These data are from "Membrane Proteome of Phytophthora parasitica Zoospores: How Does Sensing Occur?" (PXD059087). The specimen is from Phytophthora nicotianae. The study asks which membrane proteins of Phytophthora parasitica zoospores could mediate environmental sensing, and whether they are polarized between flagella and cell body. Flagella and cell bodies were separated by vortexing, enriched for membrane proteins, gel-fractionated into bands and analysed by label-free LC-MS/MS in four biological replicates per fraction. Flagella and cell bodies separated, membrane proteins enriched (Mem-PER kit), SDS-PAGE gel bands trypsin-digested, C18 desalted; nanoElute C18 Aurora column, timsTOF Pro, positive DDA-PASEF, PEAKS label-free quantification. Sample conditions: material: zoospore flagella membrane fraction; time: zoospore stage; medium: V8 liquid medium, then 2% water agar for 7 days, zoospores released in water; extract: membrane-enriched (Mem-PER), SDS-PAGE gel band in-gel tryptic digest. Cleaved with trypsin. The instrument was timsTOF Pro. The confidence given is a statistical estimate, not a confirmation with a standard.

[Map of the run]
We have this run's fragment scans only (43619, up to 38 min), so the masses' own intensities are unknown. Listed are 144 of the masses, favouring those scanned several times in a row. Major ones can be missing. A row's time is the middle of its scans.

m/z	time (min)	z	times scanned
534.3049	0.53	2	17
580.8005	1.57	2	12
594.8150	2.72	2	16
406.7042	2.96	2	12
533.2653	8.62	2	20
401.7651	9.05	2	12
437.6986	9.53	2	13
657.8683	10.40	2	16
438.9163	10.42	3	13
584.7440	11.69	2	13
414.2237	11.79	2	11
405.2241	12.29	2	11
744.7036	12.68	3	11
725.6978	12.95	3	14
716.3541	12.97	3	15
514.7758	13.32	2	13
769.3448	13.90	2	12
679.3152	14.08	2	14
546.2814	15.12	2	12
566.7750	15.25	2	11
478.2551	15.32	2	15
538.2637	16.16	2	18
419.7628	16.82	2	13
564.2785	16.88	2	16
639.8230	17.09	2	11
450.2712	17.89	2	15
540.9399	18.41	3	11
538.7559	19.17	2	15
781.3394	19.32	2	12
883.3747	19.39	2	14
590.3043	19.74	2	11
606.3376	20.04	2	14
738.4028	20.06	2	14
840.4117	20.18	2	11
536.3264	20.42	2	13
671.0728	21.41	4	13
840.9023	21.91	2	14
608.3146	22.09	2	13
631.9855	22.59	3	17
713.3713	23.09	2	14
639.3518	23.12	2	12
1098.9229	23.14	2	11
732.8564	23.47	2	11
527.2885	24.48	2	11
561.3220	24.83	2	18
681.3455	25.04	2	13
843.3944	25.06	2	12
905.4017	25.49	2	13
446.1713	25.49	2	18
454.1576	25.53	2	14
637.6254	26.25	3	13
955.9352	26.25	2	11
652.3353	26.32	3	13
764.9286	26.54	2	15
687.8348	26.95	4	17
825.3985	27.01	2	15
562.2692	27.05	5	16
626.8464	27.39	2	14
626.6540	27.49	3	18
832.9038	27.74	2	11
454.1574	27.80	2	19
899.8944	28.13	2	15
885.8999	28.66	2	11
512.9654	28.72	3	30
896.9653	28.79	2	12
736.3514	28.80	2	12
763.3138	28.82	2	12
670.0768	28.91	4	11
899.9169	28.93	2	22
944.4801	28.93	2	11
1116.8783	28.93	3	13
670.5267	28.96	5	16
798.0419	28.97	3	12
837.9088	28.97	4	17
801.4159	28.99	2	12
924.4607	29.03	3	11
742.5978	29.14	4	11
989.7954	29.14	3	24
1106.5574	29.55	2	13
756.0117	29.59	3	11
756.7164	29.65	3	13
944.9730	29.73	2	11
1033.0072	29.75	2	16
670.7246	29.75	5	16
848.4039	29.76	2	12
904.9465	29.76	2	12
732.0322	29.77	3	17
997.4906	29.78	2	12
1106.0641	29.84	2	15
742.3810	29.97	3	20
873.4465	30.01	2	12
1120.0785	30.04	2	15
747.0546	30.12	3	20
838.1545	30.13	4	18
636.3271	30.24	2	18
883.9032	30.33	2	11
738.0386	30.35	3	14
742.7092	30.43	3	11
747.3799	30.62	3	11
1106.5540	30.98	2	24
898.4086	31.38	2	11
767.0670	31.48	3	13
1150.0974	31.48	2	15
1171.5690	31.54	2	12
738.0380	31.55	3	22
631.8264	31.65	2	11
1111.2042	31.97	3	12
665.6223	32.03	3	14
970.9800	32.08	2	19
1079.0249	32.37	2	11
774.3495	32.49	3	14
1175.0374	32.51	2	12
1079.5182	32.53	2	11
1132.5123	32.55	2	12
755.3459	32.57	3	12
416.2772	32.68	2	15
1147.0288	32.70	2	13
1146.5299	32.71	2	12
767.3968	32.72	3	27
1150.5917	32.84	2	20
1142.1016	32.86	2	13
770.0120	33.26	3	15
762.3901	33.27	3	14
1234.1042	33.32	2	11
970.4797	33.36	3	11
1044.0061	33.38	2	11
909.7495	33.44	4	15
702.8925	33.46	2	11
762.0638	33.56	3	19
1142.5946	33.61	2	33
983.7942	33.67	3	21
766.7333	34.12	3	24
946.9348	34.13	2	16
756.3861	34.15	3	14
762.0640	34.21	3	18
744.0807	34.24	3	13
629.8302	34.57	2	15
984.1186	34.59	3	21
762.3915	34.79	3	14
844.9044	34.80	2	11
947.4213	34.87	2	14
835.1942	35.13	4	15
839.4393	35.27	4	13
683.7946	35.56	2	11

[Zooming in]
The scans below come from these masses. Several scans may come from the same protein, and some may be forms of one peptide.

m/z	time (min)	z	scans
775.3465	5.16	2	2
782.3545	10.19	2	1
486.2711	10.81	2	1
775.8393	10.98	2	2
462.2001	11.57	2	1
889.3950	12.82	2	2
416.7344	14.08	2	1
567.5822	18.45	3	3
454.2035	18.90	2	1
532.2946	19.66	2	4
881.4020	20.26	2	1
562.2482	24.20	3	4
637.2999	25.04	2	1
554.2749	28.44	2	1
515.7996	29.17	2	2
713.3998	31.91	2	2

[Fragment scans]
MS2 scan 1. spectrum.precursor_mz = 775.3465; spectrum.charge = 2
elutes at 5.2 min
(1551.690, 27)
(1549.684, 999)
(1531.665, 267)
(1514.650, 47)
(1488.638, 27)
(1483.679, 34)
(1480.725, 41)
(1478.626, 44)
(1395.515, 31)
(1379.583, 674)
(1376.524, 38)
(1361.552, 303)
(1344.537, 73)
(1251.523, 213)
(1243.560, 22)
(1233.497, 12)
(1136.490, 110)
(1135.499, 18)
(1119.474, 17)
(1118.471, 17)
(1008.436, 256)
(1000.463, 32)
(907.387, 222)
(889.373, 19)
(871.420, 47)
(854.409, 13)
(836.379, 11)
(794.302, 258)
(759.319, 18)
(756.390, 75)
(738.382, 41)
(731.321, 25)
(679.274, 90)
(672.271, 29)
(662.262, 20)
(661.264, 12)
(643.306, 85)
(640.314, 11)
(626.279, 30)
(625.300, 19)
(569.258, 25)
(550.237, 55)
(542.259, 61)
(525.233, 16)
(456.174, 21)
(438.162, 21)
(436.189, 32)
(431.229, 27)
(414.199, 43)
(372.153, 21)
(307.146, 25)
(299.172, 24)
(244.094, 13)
Fragment annotation: y2 307.146, y3 436.189, y4 550.237, y5 679.274, y6 794.302, y7 907.387, y8 1008.436, y9 1136.490, y10 1251.523, y11 1379.583, b3 299.172, b4 414.199, b5 542.259, b6 643.306, b7 756.390, b8 871.420, b9 1000.463, b11 1243.560, y5-H2O 661.264, y7-H2O 889.373, y9-H2O 1118.471, y9-NH3 1119.474, y10-H2O 1233.497, y12-NH3 2+ 731.321, b5-NH3 525.233, b6-H2O 625.300, b6-NH3 626.279, b7-H2O 738.382, parent 1549.684, internal QD 244.094, internal QDQ 372.153
Interpretation: AVQDQTLDENEC[+57.0215]K
Confidence: very high
Alternative assignments: none

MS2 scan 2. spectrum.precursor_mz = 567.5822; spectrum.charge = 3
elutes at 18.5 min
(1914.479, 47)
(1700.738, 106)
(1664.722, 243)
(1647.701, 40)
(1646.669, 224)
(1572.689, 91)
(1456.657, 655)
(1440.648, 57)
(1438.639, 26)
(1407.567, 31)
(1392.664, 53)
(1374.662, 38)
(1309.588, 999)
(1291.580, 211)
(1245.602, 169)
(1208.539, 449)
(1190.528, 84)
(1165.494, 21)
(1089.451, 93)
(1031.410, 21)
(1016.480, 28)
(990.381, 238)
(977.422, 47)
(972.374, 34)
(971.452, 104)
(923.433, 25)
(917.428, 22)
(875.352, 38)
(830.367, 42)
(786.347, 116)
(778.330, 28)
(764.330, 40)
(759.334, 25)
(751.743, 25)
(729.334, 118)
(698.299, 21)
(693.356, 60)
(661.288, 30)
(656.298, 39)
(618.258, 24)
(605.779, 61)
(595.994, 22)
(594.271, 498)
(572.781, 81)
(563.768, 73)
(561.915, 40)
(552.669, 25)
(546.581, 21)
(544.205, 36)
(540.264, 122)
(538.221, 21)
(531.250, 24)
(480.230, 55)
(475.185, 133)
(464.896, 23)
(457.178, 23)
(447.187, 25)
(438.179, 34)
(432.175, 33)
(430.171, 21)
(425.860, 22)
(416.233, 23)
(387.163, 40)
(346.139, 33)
Fragment annotation: y3 480.230, y4 594.271, y9 1208.539, y10 1309.588, y11 1456.657, y12 2+ 786.347, b6 778.330, b7 2+ 447.187, y3-CH4SO 416.233, y8-H2O 2+ 531.250, y9-H2O 1190.528, y10-H2O 1291.580, y11-CH4SO 1392.664, y11-H2O 1438.639, b4-H2O 475.185, b7-H2O 875.352, b7-H2O 2+ 438.179, b8-H2O 990.381, b9-H2O 1089.451, parent 1700.738, internal RDD 387.163
Interpretation: EDFTERDDVNWM[+15.9949]K
Confidence: very high
Alternative assignments: none

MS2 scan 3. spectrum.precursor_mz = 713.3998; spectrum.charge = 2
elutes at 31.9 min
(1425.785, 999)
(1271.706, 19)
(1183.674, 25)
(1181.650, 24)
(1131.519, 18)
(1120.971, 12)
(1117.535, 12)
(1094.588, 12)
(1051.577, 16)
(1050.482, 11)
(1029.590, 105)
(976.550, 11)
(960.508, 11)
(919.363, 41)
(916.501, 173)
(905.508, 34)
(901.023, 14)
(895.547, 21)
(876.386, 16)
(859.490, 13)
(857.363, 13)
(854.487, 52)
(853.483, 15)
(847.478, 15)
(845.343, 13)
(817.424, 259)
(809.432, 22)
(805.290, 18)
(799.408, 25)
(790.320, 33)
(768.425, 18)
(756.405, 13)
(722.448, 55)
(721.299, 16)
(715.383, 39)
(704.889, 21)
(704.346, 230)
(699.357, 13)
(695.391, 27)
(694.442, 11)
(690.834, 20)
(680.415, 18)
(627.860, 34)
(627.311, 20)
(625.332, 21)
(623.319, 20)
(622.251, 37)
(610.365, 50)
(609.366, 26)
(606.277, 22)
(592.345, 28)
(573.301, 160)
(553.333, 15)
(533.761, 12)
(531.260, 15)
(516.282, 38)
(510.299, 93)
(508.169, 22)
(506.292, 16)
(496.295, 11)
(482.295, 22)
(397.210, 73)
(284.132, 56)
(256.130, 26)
Fragment annotation: y6 516.282, y7 573.301, y8 704.346, y9 817.424, y10 916.501, y11 1029.590, y13 1271.706, b4 397.210, b5 510.299, b6 609.366, b7 722.448, b8 853.483, b11 1094.588, y9-H2O 799.408, y11-H2O 2+ 506.292, a3 256.130, parent-NH3 2+ 704.889, parent 1425.785
Interpretation: PGELLVIMGPSGAGK
Confidence: very high
Alternative assignments: none

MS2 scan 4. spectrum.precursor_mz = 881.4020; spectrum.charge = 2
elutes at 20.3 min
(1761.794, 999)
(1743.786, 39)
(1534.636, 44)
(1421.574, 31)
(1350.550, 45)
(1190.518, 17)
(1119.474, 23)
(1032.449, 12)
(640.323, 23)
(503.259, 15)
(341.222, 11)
Fragment annotation: y5 503.259, y6 640.323, y9 1032.449, y10 1119.474, y11 1190.518, y12 1350.550, y13 1421.574, b3 341.222, parent 1761.794
Interpretation: NLLAC[+57.0215]ASC[+57.0215]TMHGAEAR
Confidence: very high
Alternative assignments: none

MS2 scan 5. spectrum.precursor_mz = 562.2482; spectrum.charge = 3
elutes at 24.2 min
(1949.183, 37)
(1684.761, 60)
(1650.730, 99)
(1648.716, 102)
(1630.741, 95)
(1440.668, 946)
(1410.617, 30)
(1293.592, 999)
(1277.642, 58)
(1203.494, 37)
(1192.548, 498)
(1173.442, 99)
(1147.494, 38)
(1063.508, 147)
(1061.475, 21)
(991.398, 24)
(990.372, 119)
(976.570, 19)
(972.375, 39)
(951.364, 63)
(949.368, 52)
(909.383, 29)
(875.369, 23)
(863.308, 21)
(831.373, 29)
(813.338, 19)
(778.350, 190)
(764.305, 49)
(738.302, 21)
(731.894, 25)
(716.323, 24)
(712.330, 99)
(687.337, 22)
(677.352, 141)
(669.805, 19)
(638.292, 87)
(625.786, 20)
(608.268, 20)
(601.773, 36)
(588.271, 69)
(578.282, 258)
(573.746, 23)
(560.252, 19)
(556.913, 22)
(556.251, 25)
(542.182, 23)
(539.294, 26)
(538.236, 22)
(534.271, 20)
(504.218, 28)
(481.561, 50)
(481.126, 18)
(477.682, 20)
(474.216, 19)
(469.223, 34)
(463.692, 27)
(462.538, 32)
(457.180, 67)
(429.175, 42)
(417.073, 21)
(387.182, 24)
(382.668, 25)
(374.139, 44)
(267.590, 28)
Compared with scan 2, this peptide measures about 16.00 Da lighter. Shifted by that mass: scan 2's y4 to 578.282, y9 to 1192.548, y10 to 1293.592, y11 to 1440.668.
Fragment annotation: y4 578.282, y5 677.352, y8 1063.508, y9 1192.548, y10 1293.592, y11 1440.668, b6 778.350, y9-NH3 2+ 588.271, y10-H2O 2+ 638.292, y11-NH3 2+ 712.330, b3-H2O 374.139, b7-H2O 875.369, b8-H2O 990.372, b10-H2O 1203.494, parent-H2O 3+ 556.251, internal FTER 534.271
Interpretation: EDFTERDDVNWMK
Confidence: very high
Alternative assignments: none

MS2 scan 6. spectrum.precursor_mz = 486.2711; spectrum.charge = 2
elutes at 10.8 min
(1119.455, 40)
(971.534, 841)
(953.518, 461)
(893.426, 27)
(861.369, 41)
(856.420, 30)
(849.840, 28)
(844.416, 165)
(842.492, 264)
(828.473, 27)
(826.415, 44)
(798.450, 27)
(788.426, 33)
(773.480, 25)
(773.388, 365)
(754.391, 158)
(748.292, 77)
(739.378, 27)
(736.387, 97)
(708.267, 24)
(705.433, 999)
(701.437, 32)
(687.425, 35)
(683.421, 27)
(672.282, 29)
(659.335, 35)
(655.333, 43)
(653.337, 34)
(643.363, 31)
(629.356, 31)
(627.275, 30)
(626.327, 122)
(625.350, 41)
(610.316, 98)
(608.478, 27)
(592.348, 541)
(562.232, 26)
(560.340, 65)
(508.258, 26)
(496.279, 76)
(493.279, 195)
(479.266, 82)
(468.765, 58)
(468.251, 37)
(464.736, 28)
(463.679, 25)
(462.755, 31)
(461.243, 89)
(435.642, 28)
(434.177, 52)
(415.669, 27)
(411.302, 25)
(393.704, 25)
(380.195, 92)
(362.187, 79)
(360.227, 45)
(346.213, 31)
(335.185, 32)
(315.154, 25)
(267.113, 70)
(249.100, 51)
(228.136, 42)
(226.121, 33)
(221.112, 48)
Fragment annotation: y3 346.213, y4 493.279, y5 592.348, y6 705.433, y7 842.492, b2 267.113, b3 380.195, b4 479.266, b5 626.327, b6 754.391, b2-H2O 249.100, b3-H2O 362.187, b6-H2O 736.387, parent 971.534, internal LVF 360.227
Interpretation: EHLVFQAK
Confidence: very high
Alternative assignments: none

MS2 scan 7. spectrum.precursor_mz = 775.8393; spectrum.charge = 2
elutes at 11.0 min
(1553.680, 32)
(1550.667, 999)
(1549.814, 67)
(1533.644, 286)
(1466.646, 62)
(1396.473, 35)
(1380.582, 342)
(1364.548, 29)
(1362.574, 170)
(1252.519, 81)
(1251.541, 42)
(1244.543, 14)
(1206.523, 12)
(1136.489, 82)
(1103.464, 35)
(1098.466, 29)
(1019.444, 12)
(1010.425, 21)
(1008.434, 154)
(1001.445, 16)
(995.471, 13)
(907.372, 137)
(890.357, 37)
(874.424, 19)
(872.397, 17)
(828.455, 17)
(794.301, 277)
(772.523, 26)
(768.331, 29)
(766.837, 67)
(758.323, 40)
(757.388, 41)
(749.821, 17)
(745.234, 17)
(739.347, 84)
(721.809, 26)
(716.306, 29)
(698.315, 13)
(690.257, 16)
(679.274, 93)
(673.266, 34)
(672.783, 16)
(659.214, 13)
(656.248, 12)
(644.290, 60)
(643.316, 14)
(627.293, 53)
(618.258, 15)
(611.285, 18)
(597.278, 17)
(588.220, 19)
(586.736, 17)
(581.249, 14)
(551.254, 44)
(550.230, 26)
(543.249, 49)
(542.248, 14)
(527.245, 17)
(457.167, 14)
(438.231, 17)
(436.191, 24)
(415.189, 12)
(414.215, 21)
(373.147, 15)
Compared with scan 1, this peptide measures about 0.99 Da heavier. Shared peaks include scan 1's y3, y4, y5, y6, y7, y8 and y9. Shifted by that mass: scan 1's b4 to 415.189, b5 to 543.249, b6 to 644.290, b8 to 872.397, b9 to 1001.445.
Fragment annotation: y3 436.191, y4 550.230, y5 679.274, y6 794.301, y7 907.372, y8 1008.434, y9 1136.489, y11 1380.582, b4 415.189, b5 543.249, b6 644.290, b8 872.397, b9 1001.445, b11 1244.543, y7-NH3 890.357, y11-H2O 1362.574, b10-NH3 1098.466, parent-H2O 2+ 766.837, parent 1550.667
Interpretation: AVQ[+0.9840]DQTLDENEC[+57.0215]K
Confidence: high
Alternative assignments: none

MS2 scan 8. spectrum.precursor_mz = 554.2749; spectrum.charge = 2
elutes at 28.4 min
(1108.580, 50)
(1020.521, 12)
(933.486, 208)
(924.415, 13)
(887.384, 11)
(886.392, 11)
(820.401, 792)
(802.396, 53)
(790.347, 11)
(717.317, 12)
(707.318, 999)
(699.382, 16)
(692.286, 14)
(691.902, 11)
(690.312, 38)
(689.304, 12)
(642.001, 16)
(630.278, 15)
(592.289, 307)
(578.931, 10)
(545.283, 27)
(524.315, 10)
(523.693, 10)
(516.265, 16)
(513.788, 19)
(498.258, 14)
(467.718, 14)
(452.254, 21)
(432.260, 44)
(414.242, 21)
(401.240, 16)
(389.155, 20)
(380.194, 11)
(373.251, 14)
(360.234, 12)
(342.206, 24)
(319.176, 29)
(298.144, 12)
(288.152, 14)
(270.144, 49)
Fragment annotation: y3 319.176, y4 432.260, y5 592.289, y6 707.318, y7 820.401, y8 933.486, y9 1020.521, b3 288.152, b4 401.240, b5 516.265, y4-H2O 414.242, y6-H2O 689.304, y7-H2O 802.396, b3-H2O 270.144, b5-H2O 498.258, internal LLD 342.206
Interpretation: SSLLDC[+57.0215]ISGR
Confidence: very high
Alternative assignments: none

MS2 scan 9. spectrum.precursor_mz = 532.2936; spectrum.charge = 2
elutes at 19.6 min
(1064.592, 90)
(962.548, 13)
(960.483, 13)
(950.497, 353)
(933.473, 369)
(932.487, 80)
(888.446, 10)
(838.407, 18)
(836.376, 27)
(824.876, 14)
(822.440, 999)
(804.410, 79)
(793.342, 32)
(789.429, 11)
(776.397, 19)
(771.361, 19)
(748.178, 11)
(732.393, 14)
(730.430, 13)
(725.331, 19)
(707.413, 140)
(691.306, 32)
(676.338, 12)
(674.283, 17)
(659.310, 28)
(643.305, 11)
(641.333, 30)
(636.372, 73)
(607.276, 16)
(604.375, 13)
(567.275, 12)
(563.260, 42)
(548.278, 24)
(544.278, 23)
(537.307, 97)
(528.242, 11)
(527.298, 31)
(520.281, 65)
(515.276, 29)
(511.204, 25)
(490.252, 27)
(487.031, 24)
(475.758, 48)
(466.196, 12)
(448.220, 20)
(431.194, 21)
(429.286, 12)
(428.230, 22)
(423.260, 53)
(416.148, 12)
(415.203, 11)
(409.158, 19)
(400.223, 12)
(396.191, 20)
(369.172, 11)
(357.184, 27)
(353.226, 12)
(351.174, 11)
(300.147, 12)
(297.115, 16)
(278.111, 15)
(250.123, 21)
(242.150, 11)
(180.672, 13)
Fragment annotation: y3 423.260, y4 537.307, y5 636.372, y6 707.413, y7 822.440, y8 950.497, y8 2+ 475.758, b2 242.150, b3 357.184, b6 641.333, y4-NH3 520.281, y7-H2O 804.410, y8-H2O 932.487, y8-NH3 933.473, internal AVNY 448.220
Interpretation: IQDAVNYLK
Confidence: very high
Alternative assignments: none

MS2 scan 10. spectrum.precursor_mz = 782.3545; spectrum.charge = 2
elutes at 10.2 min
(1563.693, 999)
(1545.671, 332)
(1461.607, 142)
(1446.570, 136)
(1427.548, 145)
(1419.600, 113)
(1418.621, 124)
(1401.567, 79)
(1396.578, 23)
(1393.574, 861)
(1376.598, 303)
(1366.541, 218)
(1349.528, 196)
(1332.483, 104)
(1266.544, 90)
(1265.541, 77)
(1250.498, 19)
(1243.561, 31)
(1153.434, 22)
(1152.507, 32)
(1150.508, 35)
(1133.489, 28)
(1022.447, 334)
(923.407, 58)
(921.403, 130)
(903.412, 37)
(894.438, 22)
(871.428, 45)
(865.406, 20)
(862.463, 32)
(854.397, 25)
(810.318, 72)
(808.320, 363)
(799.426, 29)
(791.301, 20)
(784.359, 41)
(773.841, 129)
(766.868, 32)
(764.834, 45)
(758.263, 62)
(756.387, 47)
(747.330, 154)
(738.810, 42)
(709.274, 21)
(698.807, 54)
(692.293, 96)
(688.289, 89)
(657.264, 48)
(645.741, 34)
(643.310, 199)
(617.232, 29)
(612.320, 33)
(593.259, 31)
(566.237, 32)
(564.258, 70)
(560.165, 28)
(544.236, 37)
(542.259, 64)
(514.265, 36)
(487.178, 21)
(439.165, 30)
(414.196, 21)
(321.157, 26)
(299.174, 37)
Against scan 1, this peptide measures about 14.02 Da heavier. Recurring here: that scan's b3, b4, b5, b6, b7, b8 and b11. Shifted by that mass: scan 1's y2 to 321.157, y6 to 808.320, y7 to 921.403, y8 to 1022.447, y9 to 1150.508.
Fragment annotation: y2 321.157, y6 808.320, y7 921.403, y8 1022.447, y9 1150.508, y10 1265.541, y11 1393.574, b3 299.174, b4 414.196, b5 542.259, b6 643.310, b7 756.387, b8 871.428, b11 1243.561, y6-NH3 791.301, y9-NH3 1133.489, y11-H2O 2+ 688.289, b8-NH3 854.397, a5 514.265, parent-NH3 2+ 773.841, parent 1563.693, y10 isotope 1266.544
Interpretation: AVQDQTLDENEC[+71.0371]K
Confidence: moderate
Alternative assignments: none

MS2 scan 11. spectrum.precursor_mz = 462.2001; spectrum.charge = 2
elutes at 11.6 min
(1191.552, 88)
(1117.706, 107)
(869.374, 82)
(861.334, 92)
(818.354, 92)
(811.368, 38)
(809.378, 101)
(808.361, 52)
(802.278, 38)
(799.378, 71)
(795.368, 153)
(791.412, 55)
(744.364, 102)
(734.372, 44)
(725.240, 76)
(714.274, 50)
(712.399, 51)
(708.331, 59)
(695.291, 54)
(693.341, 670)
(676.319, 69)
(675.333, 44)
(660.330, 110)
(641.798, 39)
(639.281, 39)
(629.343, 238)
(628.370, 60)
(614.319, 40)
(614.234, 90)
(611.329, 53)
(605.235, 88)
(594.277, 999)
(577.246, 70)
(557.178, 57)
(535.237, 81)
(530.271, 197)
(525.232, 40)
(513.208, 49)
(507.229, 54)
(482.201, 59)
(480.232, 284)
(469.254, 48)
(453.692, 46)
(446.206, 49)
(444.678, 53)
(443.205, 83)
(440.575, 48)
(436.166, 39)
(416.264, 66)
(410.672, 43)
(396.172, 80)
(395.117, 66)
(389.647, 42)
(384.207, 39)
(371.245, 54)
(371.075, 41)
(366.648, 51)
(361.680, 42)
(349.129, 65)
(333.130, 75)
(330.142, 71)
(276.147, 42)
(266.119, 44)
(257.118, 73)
Fragment annotation: y3 480.232, y4 594.277, y5 693.341, y6 808.361, y4-CH4SO 530.271, y4-NH3 577.246, y5-CH4SO 629.343, y5-NH3 676.319, y6-CH4SO 744.364, y6-NH3 2+ 396.172, parent-NH3 2+ 453.692
Interpretation: DDVNWM[+15.9949]K
Confidence: high
Alternative assignments: none

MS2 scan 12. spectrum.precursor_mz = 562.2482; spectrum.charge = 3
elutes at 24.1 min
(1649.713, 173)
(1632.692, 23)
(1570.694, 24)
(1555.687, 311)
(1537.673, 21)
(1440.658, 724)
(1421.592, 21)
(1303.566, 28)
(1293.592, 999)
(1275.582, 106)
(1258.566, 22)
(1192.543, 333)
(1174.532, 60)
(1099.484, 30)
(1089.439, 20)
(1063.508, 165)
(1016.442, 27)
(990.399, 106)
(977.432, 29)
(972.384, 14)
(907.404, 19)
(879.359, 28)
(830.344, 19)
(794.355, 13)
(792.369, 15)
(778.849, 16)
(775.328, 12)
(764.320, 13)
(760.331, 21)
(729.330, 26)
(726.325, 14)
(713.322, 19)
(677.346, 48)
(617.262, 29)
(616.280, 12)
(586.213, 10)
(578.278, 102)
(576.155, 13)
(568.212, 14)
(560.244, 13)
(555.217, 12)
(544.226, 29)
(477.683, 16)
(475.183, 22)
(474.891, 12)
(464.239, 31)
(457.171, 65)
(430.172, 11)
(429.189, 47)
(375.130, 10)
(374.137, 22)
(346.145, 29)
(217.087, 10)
The same precursor as scan 5 and at about the same time. Shared peaks include scan 5's y4, y5, y8, y9, y10 and y11.
Fragment annotation: y3 464.239, y4 578.278, y5 677.346, y6 792.369, y7 907.404, y8 1063.508, y9 1192.543, y10 1293.592, y11 1440.658, y12 1555.687, y9-H2O 1174.532, y10-H2O 1275.582, y12-H2O 1537.673, b3-H2O 374.137, b4-H2O 475.183, b6-H2O 760.331, b9-H2O 1089.439
Interpretation: EDFTERDDVNWMK
Confidence: very high
Alternative assignments: none

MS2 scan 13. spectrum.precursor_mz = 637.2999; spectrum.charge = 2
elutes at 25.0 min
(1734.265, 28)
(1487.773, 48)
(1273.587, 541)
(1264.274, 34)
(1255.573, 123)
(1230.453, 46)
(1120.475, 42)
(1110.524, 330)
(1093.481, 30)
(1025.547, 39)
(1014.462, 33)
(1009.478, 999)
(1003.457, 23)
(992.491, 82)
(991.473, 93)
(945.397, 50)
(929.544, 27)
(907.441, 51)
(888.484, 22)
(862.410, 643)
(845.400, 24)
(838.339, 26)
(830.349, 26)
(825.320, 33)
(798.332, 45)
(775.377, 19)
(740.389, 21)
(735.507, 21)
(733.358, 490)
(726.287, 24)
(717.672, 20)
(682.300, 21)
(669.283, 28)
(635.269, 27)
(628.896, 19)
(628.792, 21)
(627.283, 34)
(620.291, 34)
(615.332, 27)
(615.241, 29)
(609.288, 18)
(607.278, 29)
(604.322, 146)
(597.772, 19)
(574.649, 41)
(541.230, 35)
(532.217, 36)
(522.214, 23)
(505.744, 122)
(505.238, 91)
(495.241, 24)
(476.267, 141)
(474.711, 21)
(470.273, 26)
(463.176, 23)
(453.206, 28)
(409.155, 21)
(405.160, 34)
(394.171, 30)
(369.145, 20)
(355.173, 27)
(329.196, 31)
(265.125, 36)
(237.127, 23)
Fragment annotation: y3 329.196, y4 476.267, y5 604.322, y6 733.358, y7 862.410, y8 1009.478, y8 2+ 505.238, y9 1110.524, b4 541.230, b6 798.332, b7 945.397, y8-H2O 991.473, y9-NH3 1093.481, b3-H2O 394.171, a2 237.127, parent-NH3 2+ 628.792, parent 1273.587
Interpretation: YTFEEQFGPR
Confidence: very high
Alternative assignments: none

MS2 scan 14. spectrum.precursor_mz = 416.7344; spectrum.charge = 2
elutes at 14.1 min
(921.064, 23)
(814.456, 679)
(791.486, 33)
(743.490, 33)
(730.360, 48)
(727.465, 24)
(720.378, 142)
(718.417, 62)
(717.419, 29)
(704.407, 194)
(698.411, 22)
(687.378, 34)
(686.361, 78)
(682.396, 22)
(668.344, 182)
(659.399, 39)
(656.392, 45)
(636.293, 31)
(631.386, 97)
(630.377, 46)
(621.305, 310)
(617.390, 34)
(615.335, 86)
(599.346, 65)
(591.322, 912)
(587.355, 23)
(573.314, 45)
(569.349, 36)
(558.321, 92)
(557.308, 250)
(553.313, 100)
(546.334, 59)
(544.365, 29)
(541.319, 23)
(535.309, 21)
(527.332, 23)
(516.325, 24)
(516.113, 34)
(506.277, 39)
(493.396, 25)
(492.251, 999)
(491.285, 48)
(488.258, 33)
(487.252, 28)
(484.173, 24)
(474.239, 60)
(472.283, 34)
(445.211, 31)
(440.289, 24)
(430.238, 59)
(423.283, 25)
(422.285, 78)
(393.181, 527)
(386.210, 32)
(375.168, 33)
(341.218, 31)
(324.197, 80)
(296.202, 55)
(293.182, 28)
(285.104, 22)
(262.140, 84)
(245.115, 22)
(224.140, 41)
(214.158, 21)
Fragment annotation: y2 262.140, y3 393.181, y4 492.251, y5 591.322, y6 704.407, b3 341.218, b4 440.289, b6 686.361, y2-NH3 245.115, y3-H2O 375.168, y4-H2O 474.239, y5-H2O 573.314, y6-NH3 687.378, b2-H2O 224.140, b3-NH3 324.197, b5-H2O 553.313, b6-H2O 668.344, a2 214.158, internal VVMD 445.211
Interpretation: QLVVMDK
Confidence: very high
Alternative assignments: none

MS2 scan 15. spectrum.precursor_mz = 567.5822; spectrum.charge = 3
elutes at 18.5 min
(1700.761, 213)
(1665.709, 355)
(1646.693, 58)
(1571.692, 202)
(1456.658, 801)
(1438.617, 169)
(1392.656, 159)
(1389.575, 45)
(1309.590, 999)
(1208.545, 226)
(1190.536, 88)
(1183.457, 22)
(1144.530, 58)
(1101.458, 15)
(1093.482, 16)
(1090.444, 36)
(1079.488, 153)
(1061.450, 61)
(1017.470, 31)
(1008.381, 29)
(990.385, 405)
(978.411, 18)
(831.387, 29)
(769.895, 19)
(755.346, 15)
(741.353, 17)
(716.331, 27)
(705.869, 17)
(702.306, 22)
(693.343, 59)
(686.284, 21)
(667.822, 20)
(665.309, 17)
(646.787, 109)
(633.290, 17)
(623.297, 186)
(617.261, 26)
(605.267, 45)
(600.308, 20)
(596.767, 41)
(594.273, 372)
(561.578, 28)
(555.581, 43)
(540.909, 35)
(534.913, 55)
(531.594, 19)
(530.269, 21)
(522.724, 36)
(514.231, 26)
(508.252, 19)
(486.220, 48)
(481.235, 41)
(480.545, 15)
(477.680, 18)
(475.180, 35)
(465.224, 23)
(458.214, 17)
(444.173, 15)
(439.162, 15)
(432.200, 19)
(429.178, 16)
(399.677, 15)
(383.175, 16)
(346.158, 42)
Same precursor as scan 2 and at about the same time. Shared peaks include scan 2's y4, y9, y10 and y11.
Fragment annotation: y4 594.273, y5 693.343, y8 1079.488, y9 1208.545, y10 1309.590, y11 1456.658, y12 1571.692, b8 1008.381, y9-H2O 1190.536, y10-NH3 2+ 646.787, y11-CH4SO 1392.656, b4-H2O 475.180, b8-H2O 990.385, b9-NH3 1090.444, b11-H2O 1389.575, parent-H2O 3+ 561.578, internal DDVN 444.173
Interpretation: EDFTERDDVNWM[+15.9949]K
Confidence: very high
Alternative assignments: none

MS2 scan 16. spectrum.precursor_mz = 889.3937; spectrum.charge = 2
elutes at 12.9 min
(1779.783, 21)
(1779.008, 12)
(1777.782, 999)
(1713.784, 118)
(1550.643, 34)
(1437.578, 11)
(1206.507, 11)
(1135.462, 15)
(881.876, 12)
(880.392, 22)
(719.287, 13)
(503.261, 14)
Compared with scan 4, this peptide measures about 15.98 Da heavier. Shared peaks include scan 4's y5. Moved by the same mass: scan 4's y10 to 1135.462, y11 to 1206.507, y13 to 1437.578.
Fragment annotation: y5 503.261, y10 1135.462, y11 1206.507, y13 1437.578, y13 2+ 719.287, y14 1550.643, parent-H2O 2+ 880.392, parent 1777.782
Interpretation: NLLAC[+57.0215]ASC[+57.0215]TM[+15.9949]HGAEAR
Confidence: high
Alternative assignments: none

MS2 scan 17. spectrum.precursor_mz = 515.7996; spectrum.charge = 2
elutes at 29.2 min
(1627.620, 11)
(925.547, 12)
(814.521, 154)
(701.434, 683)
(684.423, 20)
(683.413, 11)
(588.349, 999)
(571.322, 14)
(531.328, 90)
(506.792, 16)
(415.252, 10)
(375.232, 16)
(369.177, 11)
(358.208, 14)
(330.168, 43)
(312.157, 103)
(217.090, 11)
Fragment annotation: y5 531.328, y6 588.349, y7 701.434, y8 814.521, b3 330.168, y3-NH3 358.208, y6-NH3 571.322, b3-H2O 312.157, parent-H2O 2+ 506.792
Interpretation: DTLIGGVSLR
Confidence: very high
Alternative assignments: none

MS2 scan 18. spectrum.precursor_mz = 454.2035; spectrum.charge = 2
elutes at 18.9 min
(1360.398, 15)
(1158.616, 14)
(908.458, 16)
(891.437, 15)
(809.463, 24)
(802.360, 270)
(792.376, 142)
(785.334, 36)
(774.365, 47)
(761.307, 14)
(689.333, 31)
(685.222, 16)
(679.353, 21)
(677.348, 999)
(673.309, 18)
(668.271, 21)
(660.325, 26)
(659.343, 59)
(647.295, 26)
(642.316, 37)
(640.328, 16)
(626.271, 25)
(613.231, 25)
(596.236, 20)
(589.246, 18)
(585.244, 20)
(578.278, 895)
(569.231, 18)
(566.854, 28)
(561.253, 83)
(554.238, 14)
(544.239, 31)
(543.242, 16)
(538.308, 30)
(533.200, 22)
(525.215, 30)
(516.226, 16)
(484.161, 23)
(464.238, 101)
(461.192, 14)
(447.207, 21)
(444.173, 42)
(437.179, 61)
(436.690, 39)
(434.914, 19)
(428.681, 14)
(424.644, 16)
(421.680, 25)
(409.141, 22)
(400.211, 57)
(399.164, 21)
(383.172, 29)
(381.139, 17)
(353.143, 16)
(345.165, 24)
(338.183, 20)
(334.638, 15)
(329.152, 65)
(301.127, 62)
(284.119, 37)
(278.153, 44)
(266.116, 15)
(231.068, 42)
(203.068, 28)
Compared with scan 11, the neutral mass is about 15.99 Da lighter. Shifted by that mass: that scan's y3 to 464.238, y4 to 578.278, y5 to 677.348, y6 to 792.376.
Fragment annotation: y2 278.153, y3 464.238, y4 578.278, y5 677.348, y6 792.376, b4 444.173, b6 761.307, y3-NH3 447.207, y4-NH3 561.253, y5-NH3 660.325, y6-H2O 774.365, b5-NH3 613.231, a2 203.068
Interpretation: DDVNWMK
Confidence: very high
Alternative assignments: none

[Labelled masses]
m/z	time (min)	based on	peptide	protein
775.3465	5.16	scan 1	AVQDQTLDENEC[+57.0215]K	Succinate dehydrogenase [ubiquinone] flavoprotein subunit, mitochondrial (W2M498)
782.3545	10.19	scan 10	AVQDQTLDENEC[+71.0371]K (uncertain)	Succinate dehydrogenase [ubiquinone] flavoprotein subunit, mitochondrial (W2M498), if the peptide is right
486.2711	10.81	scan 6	EHLVFQAK	ATP-binding Cassette (ABC) Superfamily (A0A0W8DUS1)
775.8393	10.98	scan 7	AVQ[+0.9840]DQTLDENEC[+57.0215]K	Succinate dehydrogenase [ubiquinone] flavoprotein subunit, mitochondrial (W2M498)
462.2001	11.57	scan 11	DDVNWM[+15.9949]K	Succinate dehydrogenase [ubiquinone] flavoprotein subunit, mitochondrial (W2M498)
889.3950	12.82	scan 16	NLLAC[+57.0215]ASC[+57.0215]TM[+15.9949]HGAEAR	Succinate dehydrogenase [ubiquinone] flavoprotein subunit, mitochondrial (W2M498)
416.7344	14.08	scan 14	QLVVMDK	ATP-binding Cassette (ABC) Superfamily (A0A0W8DUS1)
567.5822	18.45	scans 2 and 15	EDFTERDDVNWM[+15.9949]K	Succinate dehydrogenase [ubiquinone] flavoprotein subunit, mitochondrial (W2M498)
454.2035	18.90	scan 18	DDVNWMK	Succinate dehydrogenase [ubiquinone] flavoprotein subunit, mitochondrial (W2M498)
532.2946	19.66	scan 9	IQDAVNYLK	Dienelactone hydrolase domain-containing protein (W2LHN9)
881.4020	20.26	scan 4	NLLAC[+57.0215]ASC[+57.0215]TMHGAEAR	Succinate dehydrogenase [ubiquinone] flavoprotein subunit, mitochondrial (W2M498)
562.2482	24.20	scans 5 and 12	EDFTERDDVNWMK	Succinate dehydrogenase [ubiquinone] flavoprotein subunit, mitochondrial (W2M498)
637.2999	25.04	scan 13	YTFEEQFGPR	Dienelactone hydrolase domain-containing protein (W2LHN9)
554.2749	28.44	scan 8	SSLLDC[+57.0215]ISGR	ATP-binding Cassette (ABC) Superfamily (A0A0W8DUS1)
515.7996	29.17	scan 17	DTLIGGVSLR	ATP-binding Cassette (ABC) Superfamily (A0A0W8DUS1)
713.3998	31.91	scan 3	PGELLVIMGPSGAGK	ATP-binding Cassette (ABC) Superfamily (A0A0W8DUS1)

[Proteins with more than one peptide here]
- Scans 1, 2, 4, 5, 7, 11, 12, 15, 16 and 18: 4 peptides of Succinate dehydrogenase [ubiquinone] flavoprotein subunit, mitochondrial (L917_00156, W2M498). These scans cover residues 569-584, 594-606 and 624-636 of its 645 residues. Scan 10 may belong here too.
- Scans 3, 6, 8, 14 and 17: 5 peptides of ATP-binding Cassette (ABC) Superfamily (AM587_10002086, A0A0W8DUS1). These scans cover residues 78-102, 142-149, 179-188 and 845-851 of its 1173 residues.
- Scans 9 and 13: 2 peptides of Dienelactone hydrolase domain-containing protein (L915_06390, W2LHN9). These scans cover residues 93-111 of its 251 residues.